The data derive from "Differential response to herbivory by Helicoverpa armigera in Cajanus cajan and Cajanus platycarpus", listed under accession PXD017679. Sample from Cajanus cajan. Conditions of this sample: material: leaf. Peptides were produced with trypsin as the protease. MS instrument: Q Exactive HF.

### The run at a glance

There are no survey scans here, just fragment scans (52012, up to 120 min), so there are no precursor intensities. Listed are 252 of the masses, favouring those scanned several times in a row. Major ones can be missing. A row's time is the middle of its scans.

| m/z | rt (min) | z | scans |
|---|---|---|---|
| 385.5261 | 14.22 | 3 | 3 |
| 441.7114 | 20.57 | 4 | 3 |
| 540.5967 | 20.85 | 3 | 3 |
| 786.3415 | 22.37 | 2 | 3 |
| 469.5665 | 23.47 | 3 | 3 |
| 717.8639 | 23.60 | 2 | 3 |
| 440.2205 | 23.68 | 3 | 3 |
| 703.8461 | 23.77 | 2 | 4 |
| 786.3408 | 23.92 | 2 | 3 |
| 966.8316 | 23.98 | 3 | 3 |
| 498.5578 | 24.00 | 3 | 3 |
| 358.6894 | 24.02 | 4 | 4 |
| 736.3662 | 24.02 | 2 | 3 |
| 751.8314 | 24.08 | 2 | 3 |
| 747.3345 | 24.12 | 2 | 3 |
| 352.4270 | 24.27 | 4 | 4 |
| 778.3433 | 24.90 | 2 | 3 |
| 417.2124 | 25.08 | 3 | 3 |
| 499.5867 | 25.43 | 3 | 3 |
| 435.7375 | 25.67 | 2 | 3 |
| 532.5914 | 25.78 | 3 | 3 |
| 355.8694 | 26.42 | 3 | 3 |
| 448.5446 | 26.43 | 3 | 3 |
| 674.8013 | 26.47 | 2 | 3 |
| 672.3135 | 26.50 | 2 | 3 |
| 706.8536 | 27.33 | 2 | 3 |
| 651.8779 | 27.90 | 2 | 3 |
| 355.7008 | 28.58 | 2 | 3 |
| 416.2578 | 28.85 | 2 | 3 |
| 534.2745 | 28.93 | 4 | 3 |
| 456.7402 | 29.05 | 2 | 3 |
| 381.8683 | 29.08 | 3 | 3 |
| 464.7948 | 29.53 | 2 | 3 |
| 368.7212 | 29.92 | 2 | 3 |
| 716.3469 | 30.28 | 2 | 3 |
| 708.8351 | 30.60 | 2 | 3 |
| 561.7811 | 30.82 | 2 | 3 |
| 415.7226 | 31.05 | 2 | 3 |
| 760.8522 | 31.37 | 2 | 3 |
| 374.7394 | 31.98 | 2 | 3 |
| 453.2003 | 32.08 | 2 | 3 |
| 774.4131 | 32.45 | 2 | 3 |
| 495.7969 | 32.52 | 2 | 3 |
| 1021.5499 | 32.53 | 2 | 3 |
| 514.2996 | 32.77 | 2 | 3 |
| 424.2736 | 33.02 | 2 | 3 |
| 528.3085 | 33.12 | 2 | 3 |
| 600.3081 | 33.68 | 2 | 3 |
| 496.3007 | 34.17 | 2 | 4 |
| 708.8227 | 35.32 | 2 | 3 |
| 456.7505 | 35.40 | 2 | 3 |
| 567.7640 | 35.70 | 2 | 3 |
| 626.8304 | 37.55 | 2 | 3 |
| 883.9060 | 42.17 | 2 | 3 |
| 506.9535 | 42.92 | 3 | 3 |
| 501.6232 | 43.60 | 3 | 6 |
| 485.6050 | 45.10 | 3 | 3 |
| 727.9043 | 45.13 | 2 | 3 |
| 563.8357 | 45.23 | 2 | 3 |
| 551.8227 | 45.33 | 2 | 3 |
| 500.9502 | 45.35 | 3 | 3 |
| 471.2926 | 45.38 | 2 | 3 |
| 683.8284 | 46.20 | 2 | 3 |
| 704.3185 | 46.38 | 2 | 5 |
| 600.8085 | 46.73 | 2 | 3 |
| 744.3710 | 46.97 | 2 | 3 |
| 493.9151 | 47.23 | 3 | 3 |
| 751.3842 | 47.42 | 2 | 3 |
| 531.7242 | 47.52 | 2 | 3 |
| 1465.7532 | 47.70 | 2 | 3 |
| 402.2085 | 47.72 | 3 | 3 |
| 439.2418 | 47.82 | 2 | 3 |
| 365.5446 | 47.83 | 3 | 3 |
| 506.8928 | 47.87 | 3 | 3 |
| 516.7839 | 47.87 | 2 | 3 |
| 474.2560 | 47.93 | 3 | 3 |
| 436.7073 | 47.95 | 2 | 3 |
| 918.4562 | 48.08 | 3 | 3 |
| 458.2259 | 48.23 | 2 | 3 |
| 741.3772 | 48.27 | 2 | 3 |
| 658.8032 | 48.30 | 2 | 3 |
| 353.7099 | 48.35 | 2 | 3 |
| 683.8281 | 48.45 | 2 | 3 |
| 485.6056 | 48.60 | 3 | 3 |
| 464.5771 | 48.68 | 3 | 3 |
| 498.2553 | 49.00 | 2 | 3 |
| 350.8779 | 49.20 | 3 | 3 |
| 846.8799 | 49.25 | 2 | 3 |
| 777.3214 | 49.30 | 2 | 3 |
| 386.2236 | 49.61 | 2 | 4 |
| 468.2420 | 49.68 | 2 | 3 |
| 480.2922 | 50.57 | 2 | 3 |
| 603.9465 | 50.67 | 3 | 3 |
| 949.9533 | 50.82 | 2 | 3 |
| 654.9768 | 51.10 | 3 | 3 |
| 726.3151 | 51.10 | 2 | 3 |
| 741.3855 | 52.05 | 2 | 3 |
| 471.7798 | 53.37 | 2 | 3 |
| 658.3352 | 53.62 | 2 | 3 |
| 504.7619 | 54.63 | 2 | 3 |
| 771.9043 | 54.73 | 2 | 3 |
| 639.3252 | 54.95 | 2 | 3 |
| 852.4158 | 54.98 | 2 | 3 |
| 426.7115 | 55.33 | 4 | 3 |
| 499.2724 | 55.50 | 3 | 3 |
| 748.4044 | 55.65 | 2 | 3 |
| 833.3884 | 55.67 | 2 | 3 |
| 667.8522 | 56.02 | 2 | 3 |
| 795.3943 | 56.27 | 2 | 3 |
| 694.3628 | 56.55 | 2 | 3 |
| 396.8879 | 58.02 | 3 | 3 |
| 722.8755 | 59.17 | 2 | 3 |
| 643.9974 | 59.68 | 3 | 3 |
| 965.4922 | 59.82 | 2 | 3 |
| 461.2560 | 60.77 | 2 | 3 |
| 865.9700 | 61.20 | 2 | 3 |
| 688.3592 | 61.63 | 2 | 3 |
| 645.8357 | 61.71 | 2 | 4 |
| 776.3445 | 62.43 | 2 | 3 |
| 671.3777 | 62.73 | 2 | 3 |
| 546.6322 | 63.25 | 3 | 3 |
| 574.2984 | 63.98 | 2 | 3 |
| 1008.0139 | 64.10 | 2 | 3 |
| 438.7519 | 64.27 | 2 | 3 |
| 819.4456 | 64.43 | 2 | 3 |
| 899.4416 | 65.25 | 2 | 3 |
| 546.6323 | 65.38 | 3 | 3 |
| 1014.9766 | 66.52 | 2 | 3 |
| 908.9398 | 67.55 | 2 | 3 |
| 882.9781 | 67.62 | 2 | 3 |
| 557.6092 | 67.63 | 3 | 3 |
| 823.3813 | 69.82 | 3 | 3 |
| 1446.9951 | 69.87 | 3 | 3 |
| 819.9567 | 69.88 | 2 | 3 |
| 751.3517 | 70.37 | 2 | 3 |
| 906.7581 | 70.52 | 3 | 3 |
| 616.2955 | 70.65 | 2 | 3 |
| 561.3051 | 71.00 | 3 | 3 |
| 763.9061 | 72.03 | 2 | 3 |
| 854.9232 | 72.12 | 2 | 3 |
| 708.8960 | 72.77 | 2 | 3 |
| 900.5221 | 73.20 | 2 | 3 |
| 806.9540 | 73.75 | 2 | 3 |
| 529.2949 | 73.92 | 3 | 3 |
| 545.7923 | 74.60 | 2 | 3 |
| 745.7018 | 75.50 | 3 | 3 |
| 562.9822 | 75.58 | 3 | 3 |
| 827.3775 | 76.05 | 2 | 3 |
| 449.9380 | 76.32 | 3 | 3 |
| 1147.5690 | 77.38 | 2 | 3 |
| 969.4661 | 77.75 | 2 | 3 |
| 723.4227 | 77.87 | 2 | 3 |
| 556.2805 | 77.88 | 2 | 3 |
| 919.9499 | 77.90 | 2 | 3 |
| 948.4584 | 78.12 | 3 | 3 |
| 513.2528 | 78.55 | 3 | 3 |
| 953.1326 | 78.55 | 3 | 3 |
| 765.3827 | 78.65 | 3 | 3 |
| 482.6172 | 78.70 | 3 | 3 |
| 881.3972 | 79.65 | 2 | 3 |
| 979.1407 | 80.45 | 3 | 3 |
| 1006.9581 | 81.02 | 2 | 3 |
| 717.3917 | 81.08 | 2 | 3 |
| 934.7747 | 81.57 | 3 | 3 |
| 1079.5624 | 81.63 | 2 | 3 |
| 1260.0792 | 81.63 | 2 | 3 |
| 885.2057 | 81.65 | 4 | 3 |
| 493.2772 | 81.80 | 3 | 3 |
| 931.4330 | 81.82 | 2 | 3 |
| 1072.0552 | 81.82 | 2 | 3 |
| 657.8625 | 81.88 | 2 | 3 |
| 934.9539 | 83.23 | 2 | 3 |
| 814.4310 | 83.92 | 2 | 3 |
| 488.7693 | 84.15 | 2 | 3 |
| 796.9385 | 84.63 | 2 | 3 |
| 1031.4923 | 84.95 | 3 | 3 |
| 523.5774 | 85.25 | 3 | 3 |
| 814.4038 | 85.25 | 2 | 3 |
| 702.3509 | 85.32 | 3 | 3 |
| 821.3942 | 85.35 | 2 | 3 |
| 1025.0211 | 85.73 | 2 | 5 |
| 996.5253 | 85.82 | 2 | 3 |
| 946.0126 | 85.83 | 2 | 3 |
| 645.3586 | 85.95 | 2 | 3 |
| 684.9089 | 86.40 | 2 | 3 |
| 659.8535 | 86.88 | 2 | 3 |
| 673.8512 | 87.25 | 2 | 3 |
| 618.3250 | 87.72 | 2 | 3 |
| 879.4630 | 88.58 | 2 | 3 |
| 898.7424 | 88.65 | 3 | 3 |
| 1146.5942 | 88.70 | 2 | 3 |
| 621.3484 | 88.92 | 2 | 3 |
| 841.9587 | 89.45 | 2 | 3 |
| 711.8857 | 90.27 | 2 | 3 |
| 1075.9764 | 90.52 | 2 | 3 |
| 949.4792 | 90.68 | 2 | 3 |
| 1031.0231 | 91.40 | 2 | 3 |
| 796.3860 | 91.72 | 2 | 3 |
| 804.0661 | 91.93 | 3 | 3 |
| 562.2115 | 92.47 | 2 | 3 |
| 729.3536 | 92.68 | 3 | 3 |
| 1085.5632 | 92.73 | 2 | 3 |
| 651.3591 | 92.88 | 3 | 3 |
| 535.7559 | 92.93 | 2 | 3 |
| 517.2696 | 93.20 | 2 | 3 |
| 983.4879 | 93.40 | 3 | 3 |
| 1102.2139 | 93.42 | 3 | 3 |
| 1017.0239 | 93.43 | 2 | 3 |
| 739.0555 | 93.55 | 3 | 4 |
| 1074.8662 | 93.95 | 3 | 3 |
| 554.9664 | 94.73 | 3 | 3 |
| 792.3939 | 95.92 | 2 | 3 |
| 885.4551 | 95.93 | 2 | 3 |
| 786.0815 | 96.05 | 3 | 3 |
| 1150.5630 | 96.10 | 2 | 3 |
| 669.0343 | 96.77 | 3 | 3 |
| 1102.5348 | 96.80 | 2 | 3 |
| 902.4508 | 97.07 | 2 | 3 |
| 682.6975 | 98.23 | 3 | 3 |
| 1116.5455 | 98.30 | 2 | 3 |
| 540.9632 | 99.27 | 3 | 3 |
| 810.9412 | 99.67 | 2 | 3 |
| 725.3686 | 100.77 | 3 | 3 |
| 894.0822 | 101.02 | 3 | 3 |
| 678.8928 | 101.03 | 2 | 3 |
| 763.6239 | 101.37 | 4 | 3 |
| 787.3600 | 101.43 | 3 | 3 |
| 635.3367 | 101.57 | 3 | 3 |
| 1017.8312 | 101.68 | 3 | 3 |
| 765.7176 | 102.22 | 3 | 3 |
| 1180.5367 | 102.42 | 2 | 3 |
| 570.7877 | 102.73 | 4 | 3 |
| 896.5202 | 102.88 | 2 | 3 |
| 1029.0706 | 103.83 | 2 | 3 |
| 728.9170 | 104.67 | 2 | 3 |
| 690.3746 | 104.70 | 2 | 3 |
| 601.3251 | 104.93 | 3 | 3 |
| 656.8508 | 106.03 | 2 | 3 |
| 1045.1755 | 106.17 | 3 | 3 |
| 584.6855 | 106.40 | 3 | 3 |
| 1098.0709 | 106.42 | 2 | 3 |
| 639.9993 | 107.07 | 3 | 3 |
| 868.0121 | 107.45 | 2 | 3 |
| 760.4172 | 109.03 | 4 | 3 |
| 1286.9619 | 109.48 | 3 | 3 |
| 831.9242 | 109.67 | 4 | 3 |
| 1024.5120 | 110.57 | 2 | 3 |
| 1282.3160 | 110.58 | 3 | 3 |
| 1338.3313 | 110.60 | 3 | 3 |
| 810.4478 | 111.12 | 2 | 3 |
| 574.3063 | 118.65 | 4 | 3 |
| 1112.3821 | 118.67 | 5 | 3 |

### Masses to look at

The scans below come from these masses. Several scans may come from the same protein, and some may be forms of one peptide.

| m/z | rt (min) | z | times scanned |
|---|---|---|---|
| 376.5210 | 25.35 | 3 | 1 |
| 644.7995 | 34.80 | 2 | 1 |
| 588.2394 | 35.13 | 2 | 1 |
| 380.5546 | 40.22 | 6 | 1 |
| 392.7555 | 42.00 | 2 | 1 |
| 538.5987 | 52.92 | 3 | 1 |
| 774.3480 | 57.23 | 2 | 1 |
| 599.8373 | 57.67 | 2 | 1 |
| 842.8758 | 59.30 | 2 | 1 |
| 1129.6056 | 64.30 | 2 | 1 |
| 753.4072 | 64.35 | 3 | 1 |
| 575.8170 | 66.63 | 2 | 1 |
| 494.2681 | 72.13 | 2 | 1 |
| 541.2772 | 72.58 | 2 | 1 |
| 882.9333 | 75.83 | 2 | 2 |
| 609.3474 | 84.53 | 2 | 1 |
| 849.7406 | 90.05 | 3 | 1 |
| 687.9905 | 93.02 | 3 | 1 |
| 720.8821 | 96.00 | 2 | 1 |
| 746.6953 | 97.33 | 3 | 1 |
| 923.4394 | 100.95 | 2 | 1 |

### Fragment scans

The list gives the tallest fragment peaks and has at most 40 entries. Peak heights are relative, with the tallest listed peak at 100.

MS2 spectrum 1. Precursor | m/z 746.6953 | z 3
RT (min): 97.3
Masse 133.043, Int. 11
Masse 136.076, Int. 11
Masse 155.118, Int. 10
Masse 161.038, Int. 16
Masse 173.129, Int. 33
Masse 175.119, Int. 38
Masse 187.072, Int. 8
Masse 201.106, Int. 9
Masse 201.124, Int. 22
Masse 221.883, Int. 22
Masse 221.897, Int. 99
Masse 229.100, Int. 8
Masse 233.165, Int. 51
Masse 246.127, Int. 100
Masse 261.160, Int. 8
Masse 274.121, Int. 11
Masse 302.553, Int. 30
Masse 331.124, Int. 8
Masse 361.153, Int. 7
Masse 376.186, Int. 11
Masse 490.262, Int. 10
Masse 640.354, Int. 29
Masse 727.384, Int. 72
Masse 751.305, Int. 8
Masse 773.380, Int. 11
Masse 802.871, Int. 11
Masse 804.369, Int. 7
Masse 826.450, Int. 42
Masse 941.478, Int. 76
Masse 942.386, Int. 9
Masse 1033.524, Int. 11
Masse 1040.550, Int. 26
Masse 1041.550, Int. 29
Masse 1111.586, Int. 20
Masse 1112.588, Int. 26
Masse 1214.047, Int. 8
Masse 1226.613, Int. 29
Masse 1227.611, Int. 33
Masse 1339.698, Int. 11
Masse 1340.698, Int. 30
Ion assignments: 133.043 = a1 | 173.129 = LS-28 internal | 175.119 = y1 | 187.072 = DA internal | 201.124 = LS internal | 233.165 = FL-28 internal | 246.127 = a2 | 261.160 = FL internal | 274.121 = b2 | 331.124 = SDAG internal | 361.153 = b3 | 376.186 = FLD internal | 640.354 = y6 | 727.384 = y7 | 751.305 = b7 | 826.450 = y8 | 941.478 = y9 | 1040.550 = y10 | 1041.550 = y10+i | 1111.586 = y11 | 1112.588 = y11+i | 1226.613 = y12 | 1227.611 = y12+i | 1339.698 = y13 | 1340.698 = y13+i
Candidate peptides:
- C(cam)LSDAGFFLDAVDVSGGHTLR via the M+1 peak 0.99
Protein: Pectin acetylesterase (KK1_010982, A0A151TXB4)

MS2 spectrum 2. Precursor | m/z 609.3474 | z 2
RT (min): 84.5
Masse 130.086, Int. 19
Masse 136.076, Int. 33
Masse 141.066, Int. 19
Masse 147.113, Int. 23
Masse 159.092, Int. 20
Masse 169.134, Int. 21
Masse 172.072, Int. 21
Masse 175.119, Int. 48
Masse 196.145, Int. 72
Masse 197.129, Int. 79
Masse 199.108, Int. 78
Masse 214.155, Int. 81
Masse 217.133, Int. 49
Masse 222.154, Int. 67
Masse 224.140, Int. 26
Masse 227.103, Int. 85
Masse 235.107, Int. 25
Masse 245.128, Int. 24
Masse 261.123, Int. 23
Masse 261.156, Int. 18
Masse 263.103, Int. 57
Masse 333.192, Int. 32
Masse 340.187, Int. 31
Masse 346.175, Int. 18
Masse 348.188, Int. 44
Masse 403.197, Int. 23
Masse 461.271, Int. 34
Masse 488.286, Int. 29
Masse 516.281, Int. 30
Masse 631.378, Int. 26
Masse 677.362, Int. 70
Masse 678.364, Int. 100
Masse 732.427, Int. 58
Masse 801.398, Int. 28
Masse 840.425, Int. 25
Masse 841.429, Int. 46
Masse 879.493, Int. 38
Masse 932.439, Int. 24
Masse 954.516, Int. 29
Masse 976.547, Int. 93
Ion assignments: 130.086 = y1-17 | 147.113 = y1 | 214.155 = a2 | 224.140 = b2-18 | 261.156 = y2 | 346.175 = PFT internal | 348.188 = y3 | 403.197 = PFTG internal | 461.271 = y4 | 516.281 = PFTGI internal | 631.378 = y6 | 732.427 = y7 | 879.493 = y8 | 976.547 = y9
Candidate peptides:
- QLPFTGILSNK 0.95
- QIPFTGILSNK 0.05
The I/L forms fit the peaks equally well.
Protein: Pectin acetylesterase (KK1_010982, A0A151TXB4)

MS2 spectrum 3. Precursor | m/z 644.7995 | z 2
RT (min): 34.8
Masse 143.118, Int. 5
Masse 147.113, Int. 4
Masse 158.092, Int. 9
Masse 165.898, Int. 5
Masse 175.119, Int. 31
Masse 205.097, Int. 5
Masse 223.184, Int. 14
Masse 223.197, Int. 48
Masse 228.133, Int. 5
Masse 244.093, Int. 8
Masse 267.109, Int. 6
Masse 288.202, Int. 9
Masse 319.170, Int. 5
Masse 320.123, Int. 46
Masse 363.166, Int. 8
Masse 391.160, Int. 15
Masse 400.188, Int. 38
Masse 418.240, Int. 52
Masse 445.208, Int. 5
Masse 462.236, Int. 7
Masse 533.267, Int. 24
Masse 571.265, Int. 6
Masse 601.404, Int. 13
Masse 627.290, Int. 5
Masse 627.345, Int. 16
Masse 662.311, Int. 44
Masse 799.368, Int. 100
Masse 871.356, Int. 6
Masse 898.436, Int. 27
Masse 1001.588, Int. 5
Ion assignments: 158.092 = y1-17 | 175.119 = y1 | 205.097 = b2 | 244.093 = GDA internal | 267.109 = HE internal | 319.170 = y3 | 320.123 = b3 | 363.166 = a4 | 391.160 = b4 | 400.188 = y7^2 | 418.240 = y4 | 533.267 = y5 | 571.265 = y11^2 | 627.290 = b6 | 662.311 = y6 | 799.368 = y7 | 871.356 = b8 | 898.436 = y8
Candidate peptides:
- FGDAVHEDVGSR 0.99
Protein: Eukaryotic translation initiation factor 3 subunit G (KK1_021447, A0A151UD10)

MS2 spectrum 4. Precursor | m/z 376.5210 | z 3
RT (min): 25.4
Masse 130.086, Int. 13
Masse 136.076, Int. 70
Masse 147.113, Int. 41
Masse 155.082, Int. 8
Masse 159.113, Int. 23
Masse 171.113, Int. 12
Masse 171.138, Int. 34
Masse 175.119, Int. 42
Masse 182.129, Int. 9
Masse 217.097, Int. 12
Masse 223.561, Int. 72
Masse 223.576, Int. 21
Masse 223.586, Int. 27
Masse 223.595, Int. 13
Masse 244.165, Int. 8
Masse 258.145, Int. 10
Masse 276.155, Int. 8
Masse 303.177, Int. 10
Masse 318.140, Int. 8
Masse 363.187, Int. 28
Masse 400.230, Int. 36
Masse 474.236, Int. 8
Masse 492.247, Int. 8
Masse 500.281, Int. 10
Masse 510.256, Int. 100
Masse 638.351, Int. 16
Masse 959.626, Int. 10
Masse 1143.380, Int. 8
Ion assignments: no ion series assigned
Candidate peptides: no confident match

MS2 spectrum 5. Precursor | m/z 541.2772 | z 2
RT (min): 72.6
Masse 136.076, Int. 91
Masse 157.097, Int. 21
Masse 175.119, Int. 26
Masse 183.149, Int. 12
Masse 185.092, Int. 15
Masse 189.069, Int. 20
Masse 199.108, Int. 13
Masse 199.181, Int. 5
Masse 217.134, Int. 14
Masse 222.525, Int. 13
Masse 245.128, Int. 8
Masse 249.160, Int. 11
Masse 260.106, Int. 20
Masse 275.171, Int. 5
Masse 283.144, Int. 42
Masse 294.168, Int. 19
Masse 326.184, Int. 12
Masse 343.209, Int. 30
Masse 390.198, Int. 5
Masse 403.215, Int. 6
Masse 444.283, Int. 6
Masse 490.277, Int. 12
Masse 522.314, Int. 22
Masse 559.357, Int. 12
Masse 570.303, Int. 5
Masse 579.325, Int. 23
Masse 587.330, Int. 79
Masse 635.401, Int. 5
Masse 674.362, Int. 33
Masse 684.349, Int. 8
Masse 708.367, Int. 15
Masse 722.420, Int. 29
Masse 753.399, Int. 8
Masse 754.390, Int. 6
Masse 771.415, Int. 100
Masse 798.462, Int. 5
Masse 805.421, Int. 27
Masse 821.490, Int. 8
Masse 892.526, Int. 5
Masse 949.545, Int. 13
Ion assignments: 136.076 = Imm-Y | 157.097 = PS-28 internal | 175.119 = y1 | 185.092 = PS internal | 217.134 = FP-28 internal | 245.128 = FP internal | 283.144 = a2 | 294.168 = y5^2 | 326.184 = y3-17 | 343.209 = y3 | 490.277 = y4 | 570.303 = y5-17 | 587.330 = y5 | 674.362 = y6 | 753.399 = y7-18 | 754.390 = y7-17 | 771.415 = y7
Candidate peptides:
- YFPSPFPAR 0.99
Protein: Ribonuclease UK114 family (KK1_006029, A0A151U2B8)

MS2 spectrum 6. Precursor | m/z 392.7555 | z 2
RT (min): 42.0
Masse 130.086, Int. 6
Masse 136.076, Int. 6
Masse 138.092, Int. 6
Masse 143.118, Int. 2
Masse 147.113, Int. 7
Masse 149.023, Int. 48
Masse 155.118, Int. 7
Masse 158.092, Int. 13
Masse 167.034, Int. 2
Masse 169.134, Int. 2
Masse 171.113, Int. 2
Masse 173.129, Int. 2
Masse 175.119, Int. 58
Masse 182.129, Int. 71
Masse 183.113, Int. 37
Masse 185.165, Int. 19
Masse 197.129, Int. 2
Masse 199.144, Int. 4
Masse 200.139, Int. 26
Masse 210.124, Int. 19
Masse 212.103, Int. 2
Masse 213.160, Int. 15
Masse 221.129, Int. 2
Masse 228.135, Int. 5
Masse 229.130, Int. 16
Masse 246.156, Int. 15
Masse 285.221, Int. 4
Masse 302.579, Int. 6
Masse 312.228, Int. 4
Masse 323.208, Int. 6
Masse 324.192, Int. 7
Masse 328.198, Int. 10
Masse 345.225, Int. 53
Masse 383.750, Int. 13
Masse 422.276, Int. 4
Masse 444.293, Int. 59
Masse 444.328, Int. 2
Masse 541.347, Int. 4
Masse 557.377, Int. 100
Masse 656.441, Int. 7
Ion assignments: 143.118 = VA-28 internal | 158.092 = y1-17 | 171.113 = VA internal | 175.119 = y1 | 185.165 = VL-28 internal | 199.144 = VV internal | 200.139 = a2 | 210.124 = b2-18 | 213.160 = VL internal | 228.135 = b2 | 229.130 = y2-17 | 246.156 = y2 | 312.228 = VLV internal | 323.208 = b3-18 | 324.192 = b3-17 | 328.198 = y3-17 | 345.225 = y3 | 383.750 = parent-18^2 | 422.276 = b4-18 | 444.293 = y4 | 557.377 = y5 | 656.441 = y6
Candidate peptides:
- QVLVVAR 0.99
Protein: NADP-dependent oxidoreductase P1 (KK1_043706, A0A151QYH7)

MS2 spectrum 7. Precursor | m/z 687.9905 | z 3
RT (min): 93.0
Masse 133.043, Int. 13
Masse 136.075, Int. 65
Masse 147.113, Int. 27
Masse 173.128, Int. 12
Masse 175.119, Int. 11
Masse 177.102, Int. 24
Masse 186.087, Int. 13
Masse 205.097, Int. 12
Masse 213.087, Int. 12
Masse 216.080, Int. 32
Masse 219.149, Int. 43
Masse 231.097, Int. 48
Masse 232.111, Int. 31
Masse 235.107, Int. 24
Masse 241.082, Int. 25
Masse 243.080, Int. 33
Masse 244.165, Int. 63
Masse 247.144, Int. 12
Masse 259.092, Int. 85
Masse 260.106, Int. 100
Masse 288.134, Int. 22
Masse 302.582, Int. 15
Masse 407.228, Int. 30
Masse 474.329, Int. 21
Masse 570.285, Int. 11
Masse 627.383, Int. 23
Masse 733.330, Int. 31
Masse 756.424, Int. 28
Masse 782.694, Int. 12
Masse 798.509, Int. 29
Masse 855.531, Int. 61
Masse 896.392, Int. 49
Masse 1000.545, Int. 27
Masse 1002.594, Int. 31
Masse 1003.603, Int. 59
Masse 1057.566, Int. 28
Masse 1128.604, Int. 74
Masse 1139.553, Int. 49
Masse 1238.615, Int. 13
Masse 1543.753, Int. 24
Ion assignments: 133.043 = Imm-C(cam) | 136.075 = Imm-Y | 147.113 = y1 | 232.111 = a2 | 244.165 = y2 | 260.106 = b2 | 407.228 = y3 | 570.285 = y9^2 | 1139.553 = y9 | 1238.615 = y10 | 1543.753 = y13
Candidate peptides:
- VC(cam)MQGFTVGDFYHLYPK 0.90
Protein: NADP-dependent oxidoreductase P1 (KK1_043706, A0A151QYH7)

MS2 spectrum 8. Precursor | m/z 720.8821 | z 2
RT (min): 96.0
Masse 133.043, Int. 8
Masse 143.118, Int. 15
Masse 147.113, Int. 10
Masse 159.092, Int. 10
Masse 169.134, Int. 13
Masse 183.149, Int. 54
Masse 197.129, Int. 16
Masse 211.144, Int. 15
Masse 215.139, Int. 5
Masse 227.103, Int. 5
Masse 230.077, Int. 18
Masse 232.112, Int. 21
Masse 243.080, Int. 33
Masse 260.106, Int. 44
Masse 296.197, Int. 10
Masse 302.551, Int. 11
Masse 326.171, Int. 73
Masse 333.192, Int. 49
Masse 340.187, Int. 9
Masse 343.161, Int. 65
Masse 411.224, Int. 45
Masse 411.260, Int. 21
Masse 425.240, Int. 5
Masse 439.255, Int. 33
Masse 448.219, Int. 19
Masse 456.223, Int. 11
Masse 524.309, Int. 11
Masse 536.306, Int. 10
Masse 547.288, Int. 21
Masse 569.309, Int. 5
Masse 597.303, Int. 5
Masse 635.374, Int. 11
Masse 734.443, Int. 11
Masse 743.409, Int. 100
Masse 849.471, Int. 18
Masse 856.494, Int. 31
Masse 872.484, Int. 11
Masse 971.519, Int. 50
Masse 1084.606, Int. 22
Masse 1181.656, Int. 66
Ion assignments: 133.043 = Imm-C(cam) | 147.113 = y1 | 159.092 = Imm-W | 169.134 = PV-28 internal | 183.149 = PI-28 internal | 197.129 = PV internal | 211.144 = PI internal | 232.112 = a2 | 260.106 = b2 | 296.197 = PVV internal | 326.171 = PID internal | 333.192 = y2 | 411.224 = PVVD internal | 425.240 = DLPV internal | 439.255 = PIDL internal | 448.219 = y3 | 536.306 = PIDLP internal | 547.288 = y4 | 597.303 = PVVDW internal | 635.374 = PIDLPV internal | 743.409 = y6 | 856.494 = y7 | 971.519 = y8 | 1084.606 = y9 | 1181.656 = y10
Candidate peptides:
- VC(cam)PIDLPVVDWK 0.99
Protein: NAD(P)H-quinone oxidoreductase subunit I, chloroplastic (ndhI, A0A1D8DC20)

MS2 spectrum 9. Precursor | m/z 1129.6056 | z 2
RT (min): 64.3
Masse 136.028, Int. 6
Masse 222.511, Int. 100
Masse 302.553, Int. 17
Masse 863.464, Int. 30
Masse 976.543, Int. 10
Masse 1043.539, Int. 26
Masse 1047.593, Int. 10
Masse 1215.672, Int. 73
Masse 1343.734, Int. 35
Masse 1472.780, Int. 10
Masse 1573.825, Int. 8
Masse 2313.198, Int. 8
Ion assignments: 863.464 = y8 | 976.543 = y9 | 1043.539 = b10 | 1047.593 = y10 | 1215.672 = y12 | 1343.734 = y14 | 1472.780 = y15 | 1573.825 = y16
Candidate peptides:
- IKESVQTEGAPAALGPYSQAIK 0.90
Protein: Ribonuclease UK114 family (KK1_006029, A0A151U2B8)

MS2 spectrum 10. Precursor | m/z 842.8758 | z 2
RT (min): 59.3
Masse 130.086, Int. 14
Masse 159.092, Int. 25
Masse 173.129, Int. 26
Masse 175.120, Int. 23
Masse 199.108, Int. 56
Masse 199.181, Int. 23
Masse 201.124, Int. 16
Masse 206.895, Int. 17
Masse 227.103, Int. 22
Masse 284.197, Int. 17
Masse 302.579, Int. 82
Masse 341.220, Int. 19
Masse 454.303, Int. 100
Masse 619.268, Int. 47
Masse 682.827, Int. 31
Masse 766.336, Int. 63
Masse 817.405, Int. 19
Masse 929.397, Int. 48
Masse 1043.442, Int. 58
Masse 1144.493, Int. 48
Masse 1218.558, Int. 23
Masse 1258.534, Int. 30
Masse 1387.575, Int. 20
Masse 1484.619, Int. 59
Ion assignments: 173.129 = a2 | 175.120 = y1 | 199.108 = PE-28 internal | 201.124 = b2 | 227.103 = PE internal | 619.268 = y5 | 766.336 = y6 | 929.397 = y7 | 1043.442 = y8 | 1144.493 = y9 | 1258.534 = y10 | 1387.575 = y11 | 1484.619 = y12
Candidate peptides:
- SLPENTNYFGEEER 0.99
Protein: Uncharacterized protein (KK1_041133, A0A151R4W1)

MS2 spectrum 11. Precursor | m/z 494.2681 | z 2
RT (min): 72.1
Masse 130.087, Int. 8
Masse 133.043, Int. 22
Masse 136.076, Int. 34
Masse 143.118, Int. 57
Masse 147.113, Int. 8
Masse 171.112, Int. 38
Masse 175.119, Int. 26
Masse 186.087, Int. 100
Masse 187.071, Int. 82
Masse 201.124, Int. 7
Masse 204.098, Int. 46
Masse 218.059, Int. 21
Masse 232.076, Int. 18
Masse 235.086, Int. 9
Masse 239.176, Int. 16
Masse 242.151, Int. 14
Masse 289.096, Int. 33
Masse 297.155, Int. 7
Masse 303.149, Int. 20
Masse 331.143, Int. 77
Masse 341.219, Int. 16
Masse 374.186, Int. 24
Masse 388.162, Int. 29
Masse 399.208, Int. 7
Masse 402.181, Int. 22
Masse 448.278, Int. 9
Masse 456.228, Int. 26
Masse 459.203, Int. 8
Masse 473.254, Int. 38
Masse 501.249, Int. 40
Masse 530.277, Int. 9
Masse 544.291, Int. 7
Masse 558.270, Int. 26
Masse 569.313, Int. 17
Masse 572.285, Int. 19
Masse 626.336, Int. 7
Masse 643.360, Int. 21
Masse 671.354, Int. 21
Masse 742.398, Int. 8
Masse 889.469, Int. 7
Ion assignments: no ion series assigned
Candidate peptides: unidentified

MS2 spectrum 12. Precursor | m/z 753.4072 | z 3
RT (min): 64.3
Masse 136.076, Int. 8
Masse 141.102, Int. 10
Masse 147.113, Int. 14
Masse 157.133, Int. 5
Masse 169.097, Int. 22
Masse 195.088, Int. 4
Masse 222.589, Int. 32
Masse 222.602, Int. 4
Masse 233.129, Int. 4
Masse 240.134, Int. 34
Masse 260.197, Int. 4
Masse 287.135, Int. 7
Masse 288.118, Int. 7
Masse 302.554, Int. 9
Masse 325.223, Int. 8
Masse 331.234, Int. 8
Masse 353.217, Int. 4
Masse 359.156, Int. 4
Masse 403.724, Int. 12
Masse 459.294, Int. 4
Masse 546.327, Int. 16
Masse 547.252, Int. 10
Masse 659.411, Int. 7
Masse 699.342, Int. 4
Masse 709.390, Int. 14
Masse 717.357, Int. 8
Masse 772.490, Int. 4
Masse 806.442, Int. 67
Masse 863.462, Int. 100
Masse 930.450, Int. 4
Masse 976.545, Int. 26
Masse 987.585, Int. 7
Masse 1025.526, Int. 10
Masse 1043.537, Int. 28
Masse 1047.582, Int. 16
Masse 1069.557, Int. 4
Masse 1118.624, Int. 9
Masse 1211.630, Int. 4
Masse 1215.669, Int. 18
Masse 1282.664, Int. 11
Same neutral mass as scan 9, at another charge and at about the same time. The peaks in common include scan 9's b10, y8, y9, y10 and y12.
Ion assignments: 136.076 = Imm-Y | 141.102 = AP-28 internal | 147.113 = y1 | 169.097 = AP internal | 240.134 = APA internal | 260.197 = y2 | 287.135 = SQA internal | 288.118 = TEG internal | 331.234 = y3 | 353.217 = b3-18 | 359.156 = QTE internal | 403.724 = y7^2 | 459.294 = y4 | 546.327 = y5 | 547.252 = PYSQA internal | 709.390 = y6 | 806.442 = y7 | 863.462 = y8 | 976.545 = y9 | 1025.526 = b10-18 | 1043.537 = b10 | 1047.582 = y10 | 1118.624 = y11 | 1211.630 = b12 | 1215.669 = y12 | 1282.664 = b13
Candidate peptides:
- IKESVQTEGAPAALGPYSQAIK 0.99
Protein: Ribonuclease UK114 family (KK1_006029, A0A151U2B8)

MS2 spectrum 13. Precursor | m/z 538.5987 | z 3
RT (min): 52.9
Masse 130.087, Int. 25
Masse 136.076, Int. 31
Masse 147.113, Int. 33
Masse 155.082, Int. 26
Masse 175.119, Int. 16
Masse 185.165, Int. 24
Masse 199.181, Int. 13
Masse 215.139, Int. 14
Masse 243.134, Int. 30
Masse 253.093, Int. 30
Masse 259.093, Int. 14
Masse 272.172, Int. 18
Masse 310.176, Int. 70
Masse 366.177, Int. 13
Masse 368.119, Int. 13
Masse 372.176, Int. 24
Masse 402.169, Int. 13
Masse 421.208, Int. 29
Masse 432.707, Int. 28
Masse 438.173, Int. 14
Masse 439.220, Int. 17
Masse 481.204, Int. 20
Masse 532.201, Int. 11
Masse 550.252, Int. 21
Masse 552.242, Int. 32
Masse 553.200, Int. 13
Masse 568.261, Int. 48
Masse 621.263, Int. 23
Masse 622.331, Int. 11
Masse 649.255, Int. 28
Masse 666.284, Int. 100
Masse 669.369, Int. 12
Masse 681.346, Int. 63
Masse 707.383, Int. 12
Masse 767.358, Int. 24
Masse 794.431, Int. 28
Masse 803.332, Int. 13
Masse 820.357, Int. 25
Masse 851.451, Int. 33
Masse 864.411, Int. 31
Ion assignments: 130.087 = y1-17 | 136.076 = Imm-Y | 147.113 = y1 | 155.082 = PG internal | 215.139 = IE-28 internal | 243.134 = IE internal | 253.093 = DH internal | 259.093 = EE internal | 310.176 = y2 | 366.177 = b3 | 368.119 = DHD internal | 372.176 = IEE internal | 402.169 = b8-17^2 | 421.208 = y3-18 | 438.173 = HDAN internal | 439.220 = y3 | 481.204 = b4 | 550.252 = y4-18 | 552.242 = b5 | 568.261 = y4 | 649.255 = b6-17 | 666.284 = b6 | 681.346 = y5 | 794.431 = y6 | 803.332 = b8-17 | 820.357 = b8 | 851.451 = y7
Candidate peptides:
- IDHDANPGLIEEYK 0.99
Protein: Thioredoxin domain-containing protein (KK1_008410, A0A151TQ87)

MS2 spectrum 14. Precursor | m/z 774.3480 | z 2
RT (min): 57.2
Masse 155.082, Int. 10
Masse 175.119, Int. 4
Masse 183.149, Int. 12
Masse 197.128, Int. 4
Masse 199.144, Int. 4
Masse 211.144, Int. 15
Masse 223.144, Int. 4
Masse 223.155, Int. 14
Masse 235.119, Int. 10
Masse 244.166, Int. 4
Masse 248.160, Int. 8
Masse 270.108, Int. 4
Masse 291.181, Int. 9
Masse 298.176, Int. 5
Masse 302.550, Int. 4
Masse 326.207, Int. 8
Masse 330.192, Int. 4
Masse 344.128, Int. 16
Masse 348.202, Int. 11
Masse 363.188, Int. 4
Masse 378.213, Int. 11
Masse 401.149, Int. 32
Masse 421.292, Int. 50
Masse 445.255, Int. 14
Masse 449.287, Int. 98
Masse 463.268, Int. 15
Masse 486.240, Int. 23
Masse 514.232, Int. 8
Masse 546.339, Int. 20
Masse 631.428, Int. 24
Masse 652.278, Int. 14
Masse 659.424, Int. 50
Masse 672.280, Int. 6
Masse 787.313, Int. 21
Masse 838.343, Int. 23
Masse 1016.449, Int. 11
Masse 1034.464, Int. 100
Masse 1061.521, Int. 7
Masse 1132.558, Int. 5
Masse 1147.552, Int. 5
Ion assignments: 155.082 = b2 | 248.160 = y2 | 344.128 = PMD internal | 363.188 = y3 | 401.149 = b4 | 486.240 = a5 | 514.232 = b5 | 652.278 = y6 | 838.343 = y8 | 1016.449 = y10-18 | 1034.464 = y10 | 1147.552 = y11
Candidate peptides:
- GPMDIPVGESSDDTK 0.99
Protein: Uncharacterized protein (KK1_041133, A0A151R4W1)

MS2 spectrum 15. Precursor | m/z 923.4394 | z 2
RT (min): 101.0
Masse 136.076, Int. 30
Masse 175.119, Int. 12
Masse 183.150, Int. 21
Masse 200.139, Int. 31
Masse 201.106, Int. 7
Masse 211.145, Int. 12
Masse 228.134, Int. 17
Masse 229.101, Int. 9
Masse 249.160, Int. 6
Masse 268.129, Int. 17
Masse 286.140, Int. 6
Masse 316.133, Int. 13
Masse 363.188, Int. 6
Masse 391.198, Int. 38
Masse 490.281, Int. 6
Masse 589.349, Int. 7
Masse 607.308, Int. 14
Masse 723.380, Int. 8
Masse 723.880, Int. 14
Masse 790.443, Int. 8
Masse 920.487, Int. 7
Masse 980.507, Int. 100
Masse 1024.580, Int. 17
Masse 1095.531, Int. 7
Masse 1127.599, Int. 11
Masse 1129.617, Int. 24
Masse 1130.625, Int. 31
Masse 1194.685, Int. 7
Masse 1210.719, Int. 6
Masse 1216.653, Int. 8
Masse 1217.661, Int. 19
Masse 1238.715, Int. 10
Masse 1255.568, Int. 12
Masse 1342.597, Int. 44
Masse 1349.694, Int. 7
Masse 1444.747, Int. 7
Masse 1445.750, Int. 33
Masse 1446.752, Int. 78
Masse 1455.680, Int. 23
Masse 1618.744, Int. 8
Ion assignments: 136.076 = Imm-Y | 175.119 = y1 | 200.139 = a2 | 228.134 = b2 | 391.198 = b3 | 490.281 = y4 | 589.349 = y5 | 980.507 = y8 | 1095.531 = y9 | 1255.568 = y10 | 1342.597 = y11 | 1455.680 = y12 | 1618.744 = y13
Candidate peptides:
- NLYLSC(cam)DPYMVALMR 0.99
Protein: NADP-dependent oxidoreductase P1 (KK1_043706, A0A151QYH7)
Probably co-isolated: STPLPMSPLESLASSAVR [z=2] - 286.140 = b3 | 790.443 = y8 | 1129.617 = y11 | 1216.653 = y12 | 1444.747 = y14

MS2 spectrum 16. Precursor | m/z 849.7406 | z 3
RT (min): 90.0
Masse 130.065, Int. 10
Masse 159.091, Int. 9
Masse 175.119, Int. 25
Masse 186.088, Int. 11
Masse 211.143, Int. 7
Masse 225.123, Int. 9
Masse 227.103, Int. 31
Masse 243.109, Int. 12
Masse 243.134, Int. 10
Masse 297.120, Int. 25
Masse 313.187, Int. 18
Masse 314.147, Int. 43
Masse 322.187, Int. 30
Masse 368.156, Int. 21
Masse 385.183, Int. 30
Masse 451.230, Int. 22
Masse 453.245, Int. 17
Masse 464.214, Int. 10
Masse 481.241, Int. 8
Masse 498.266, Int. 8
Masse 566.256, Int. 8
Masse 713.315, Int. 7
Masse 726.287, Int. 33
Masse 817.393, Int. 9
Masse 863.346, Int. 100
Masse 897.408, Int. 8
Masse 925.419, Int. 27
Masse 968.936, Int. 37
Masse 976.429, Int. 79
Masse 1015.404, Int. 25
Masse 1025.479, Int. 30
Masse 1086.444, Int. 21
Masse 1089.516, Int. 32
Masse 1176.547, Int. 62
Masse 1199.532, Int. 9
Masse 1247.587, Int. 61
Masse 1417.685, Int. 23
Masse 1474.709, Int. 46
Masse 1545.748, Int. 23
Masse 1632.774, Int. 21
Ion assignments: 175.119 = y1 | 186.088 = b2 | 243.109 = NQ internal | 297.120 = b3-17 | 313.187 = QAL internal | 314.147 = b3 | 322.187 = y2 | 368.156 = b4-17 | 385.183 = b4 | 451.230 = y3 | 481.241 = b5-17 | 498.266 = b5 | 566.256 = y4 | 726.287 = y5 | 863.346 = y6 | 925.419 = y17^2 | 968.936 = y18^2 | 976.429 = y7 | 1025.479 = y19^2 | 1089.516 = y8 | 1176.547 = y9 | 1247.587 = y10 | 1417.685 = y12 | 1474.709 = y13 | 1545.748 = y14 | 1632.774 = y15
Candidate peptides:
- ANQALLSGC(cam)SAGGLASIIHC(cam)DEFR 0.99
Protein: Pectin acetylesterase (KK1_010982, A0A151TXB4)

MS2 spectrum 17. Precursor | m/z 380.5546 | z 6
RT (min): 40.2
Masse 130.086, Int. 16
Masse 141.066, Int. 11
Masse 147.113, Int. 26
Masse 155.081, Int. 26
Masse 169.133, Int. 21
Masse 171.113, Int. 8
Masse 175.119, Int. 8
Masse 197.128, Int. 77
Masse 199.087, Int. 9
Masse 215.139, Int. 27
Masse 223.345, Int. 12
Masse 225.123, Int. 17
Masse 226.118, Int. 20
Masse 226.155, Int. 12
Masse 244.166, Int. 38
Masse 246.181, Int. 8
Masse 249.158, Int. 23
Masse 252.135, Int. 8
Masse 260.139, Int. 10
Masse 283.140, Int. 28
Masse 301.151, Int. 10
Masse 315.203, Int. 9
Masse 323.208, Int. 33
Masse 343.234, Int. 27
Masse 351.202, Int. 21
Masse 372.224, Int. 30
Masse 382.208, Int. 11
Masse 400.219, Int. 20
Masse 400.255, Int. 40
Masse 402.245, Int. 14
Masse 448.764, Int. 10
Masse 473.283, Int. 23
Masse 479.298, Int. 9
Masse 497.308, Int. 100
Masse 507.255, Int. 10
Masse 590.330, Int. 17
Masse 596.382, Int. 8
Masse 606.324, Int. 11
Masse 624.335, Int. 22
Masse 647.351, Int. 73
Ion assignments: no ion series assigned
Candidate peptides: unidentified

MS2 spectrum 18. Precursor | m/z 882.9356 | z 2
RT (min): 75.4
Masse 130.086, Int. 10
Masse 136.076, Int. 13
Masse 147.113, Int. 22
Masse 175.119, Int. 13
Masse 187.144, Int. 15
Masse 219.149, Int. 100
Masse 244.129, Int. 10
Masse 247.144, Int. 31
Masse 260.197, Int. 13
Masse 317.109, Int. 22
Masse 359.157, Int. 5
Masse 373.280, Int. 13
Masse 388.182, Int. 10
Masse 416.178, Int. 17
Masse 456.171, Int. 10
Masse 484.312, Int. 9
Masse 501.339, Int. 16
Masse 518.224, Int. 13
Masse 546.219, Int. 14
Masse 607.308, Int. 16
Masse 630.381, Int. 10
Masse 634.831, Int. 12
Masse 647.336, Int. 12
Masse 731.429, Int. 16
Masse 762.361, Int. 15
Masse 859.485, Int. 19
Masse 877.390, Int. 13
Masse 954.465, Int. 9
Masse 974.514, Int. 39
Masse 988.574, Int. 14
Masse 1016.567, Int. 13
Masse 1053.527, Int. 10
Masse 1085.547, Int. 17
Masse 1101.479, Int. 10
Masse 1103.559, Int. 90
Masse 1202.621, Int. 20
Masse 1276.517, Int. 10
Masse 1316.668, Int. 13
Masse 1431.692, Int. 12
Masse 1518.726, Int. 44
Ion assignments: 130.086 = y1-17 | 147.113 = y1 | 219.149 = a2 | 247.144 = b2 | 260.197 = y2 | 317.109 = SDN internal | 359.157 = QTE internal | 373.280 = y3 | 416.178 = VSDN internal | 484.312 = y4-17 | 501.339 = y4 | 546.219 = b5-17 | 630.381 = y5 | 731.429 = y6 | 859.485 = y7 | 974.514 = y8 | 1085.547 = y9-18 | 1103.559 = y9 | 1202.621 = y10 | 1316.668 = y11 | 1431.692 = y12 | 1518.726 = y13
Candidate peptides:
- FVSDNVEDQTEQLLK 0.99
Protein: Ribonuclease UK114 family (KK1_006029, A0A151U2B8)

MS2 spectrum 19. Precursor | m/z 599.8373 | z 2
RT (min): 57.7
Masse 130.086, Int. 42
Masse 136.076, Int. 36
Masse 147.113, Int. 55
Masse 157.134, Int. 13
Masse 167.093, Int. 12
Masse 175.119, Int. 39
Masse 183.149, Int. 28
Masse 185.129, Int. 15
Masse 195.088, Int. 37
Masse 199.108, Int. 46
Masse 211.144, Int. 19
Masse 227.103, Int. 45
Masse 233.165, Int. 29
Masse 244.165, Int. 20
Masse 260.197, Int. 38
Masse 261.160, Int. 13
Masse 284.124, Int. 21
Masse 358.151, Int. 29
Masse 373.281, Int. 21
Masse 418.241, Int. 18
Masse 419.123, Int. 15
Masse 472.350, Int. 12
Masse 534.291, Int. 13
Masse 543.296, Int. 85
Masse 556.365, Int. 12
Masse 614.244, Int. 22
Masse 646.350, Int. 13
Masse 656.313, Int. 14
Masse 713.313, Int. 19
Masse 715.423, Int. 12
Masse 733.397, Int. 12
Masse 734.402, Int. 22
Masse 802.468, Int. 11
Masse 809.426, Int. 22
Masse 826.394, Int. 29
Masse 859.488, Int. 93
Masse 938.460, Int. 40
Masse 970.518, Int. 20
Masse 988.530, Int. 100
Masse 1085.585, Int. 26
Ion assignments: 130.086 = y1-17 | 147.113 = y1 | 183.149 = a2 | 199.108 = PE-28 internal | 211.144 = b2 | 227.103 = PE internal | 260.197 = y2 | 284.124 = PEG internal | 373.281 = y3 | 472.350 = y4 | 534.291 = y10-18^2 | 543.296 = y10^2 | 614.244 = PEGSNE internal | 802.468 = y7 | 826.394 = b8 | 859.488 = y8 | 970.518 = y9-18 | 988.530 = y9 | 1085.585 = y10
Candidate peptides:
- LPEGSNEVLLK 0.99
Protein: NADP-dependent oxidoreductase P1 (KK1_043706, A0A151QYH7)

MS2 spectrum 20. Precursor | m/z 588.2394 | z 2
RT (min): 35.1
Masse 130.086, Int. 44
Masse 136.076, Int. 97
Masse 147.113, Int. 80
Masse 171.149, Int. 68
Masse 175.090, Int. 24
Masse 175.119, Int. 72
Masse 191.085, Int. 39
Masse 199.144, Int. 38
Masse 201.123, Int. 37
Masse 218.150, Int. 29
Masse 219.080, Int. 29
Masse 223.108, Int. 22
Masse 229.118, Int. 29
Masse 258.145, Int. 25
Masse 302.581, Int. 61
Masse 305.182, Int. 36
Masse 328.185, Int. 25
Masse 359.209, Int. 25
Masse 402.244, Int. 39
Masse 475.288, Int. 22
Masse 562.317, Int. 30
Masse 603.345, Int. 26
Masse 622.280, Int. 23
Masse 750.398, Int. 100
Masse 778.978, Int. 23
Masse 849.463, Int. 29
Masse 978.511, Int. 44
Ion assignments: no ion series assigned
Candidate peptides: unassigned

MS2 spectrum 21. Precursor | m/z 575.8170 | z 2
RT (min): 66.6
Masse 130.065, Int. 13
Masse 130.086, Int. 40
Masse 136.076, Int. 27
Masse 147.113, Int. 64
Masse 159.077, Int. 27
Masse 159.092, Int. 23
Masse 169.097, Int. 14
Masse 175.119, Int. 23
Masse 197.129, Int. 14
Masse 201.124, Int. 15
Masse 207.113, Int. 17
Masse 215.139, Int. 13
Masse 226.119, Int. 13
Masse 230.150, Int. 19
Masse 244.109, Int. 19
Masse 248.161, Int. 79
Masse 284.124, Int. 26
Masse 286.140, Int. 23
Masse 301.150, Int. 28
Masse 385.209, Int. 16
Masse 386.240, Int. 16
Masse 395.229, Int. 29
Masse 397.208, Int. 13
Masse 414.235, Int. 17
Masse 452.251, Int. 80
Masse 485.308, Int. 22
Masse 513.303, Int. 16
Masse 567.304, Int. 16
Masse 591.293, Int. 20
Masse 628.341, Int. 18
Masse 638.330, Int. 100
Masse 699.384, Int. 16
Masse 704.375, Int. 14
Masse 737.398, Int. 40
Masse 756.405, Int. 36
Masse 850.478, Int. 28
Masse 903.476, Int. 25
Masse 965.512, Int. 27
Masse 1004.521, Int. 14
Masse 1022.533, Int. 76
Ion assignments: 130.086 = y1-17 | 147.113 = y1 | 159.092 = Imm-W | 169.097 = b2-17 | 230.150 = y2-18 | 244.109 = WG internal | 248.161 = y2 | 284.124 = b3-17 | 286.140 = GDL internal | 301.150 = b3 | 385.209 = GDLV internal | 386.240 = a4 | 395.229 = y3 | 397.208 = b4-17 | 414.235 = b4 | 452.251 = y4 | 485.308 = a5 | 513.303 = b5 | 567.304 = parent-17^2 | 638.330 = y5 | 699.384 = b6 | 737.398 = y6 | 756.405 = b7 | 850.478 = y7 | 903.476 = b8 | 965.512 = y8 | 1004.521 = b9 | 1022.533 = y9
Candidate peptides:
- KGDLVWGFTK 0.99
Protein: NADP-dependent oxidoreductase P1 (KK1_043706, A0A151QYH7)

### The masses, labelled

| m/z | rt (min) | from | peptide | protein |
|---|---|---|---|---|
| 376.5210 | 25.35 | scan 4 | unknown | - |
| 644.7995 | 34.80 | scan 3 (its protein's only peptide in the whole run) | FGDAVHEDVGSR | Eukaryotic translation initiation factor 3 subunit G (A0A151UD10) (rests on one peptide) |
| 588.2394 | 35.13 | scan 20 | unknown | - |
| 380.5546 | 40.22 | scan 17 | unknown | - |
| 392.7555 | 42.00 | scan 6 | QVLVVAR | NADP-dependent oxidoreductase P1 (A0A151QYH7) |
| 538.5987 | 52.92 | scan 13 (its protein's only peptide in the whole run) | IDHDANPGLIEEYK | Thioredoxin domain-containing protein (A0A151TQ87) (rests on one peptide) |
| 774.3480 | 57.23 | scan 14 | GPMDIPVGESSDDTK | Uncharacterized protein (A0A151R4W1) |
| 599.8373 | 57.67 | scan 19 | LPEGSNEVLLK | NADP-dependent oxidoreductase P1 (A0A151QYH7) |
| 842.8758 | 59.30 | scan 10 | SLPENTNYFGEEER | Uncharacterized protein (A0A151R4W1) |
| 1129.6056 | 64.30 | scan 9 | IKESVQTEGAPAALGPYSQAIK | Ribonuclease UK114 family (A0A151U2B8) |
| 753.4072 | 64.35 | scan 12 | IKESVQTEGAPAALGPYSQAIK | Ribonuclease UK114 family (A0A151U2B8) |
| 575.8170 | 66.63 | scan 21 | KGDLVWGFTK | NADP-dependent oxidoreductase P1 (A0A151QYH7) |
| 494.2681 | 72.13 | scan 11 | unknown | - |
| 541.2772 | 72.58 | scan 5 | YFPSPFPAR | Ribonuclease UK114 family (A0A151U2B8) |
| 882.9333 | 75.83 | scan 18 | FVSDNVEDQTEQLLK | Ribonuclease UK114 family (A0A151U2B8) |
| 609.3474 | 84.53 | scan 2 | QLPFTGILSNK | Pectin acetylesterase (A0A151TXB4) |
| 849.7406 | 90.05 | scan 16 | ANQALLSGC(cam)SAGGLASIIHC(cam)DEFR | Pectin acetylesterase (A0A151TXB4) |
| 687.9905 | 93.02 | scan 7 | VC(cam)MQGFTVGDFYHLYPK | NADP-dependent oxidoreductase P1 (A0A151QYH7) |
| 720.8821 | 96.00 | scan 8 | VC(cam)PIDLPVVDWK | ndhI |
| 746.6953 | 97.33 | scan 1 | C(cam)LSDAGFFLDAVDVSGGHTLR via the M+1 peak | Pectin acetylesterase (A0A151TXB4) |
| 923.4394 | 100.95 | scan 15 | NLYLSC(cam)DPYMVALMR | NADP-dependent oxidoreductase P1 (A0A151QYH7) |

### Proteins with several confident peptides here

- Scans 1, 2 and 16: 3 peptides of Pectin acetylesterase (KK1_010982, A0A151TXB4). These scans cover residues 111-121, 178-201 and 212-232 of its 455 residues.
- Scans 5, 9, 12 and 18: 3 peptides of Ribonuclease UK114 family (KK1_006029, A0A151U2B8). These scans cover residues 64-85, 105-119 and 158-166 of its 188 residues.
- Scans 6, 7, 15, 19 and 21: 5 peptides of NADP-dependent oxidoreductase P1 (KK1_043706, A0A151QYH7). These scans cover residues 35-60, 95-104, 276-292 and 335-341 of its 342 residues.
- Scans 10 and 14: 2 peptides of Uncharacterized protein (KK1_041133, A0A151R4W1). These scans cover residues 237-251 and 374-387 of its 460 residues.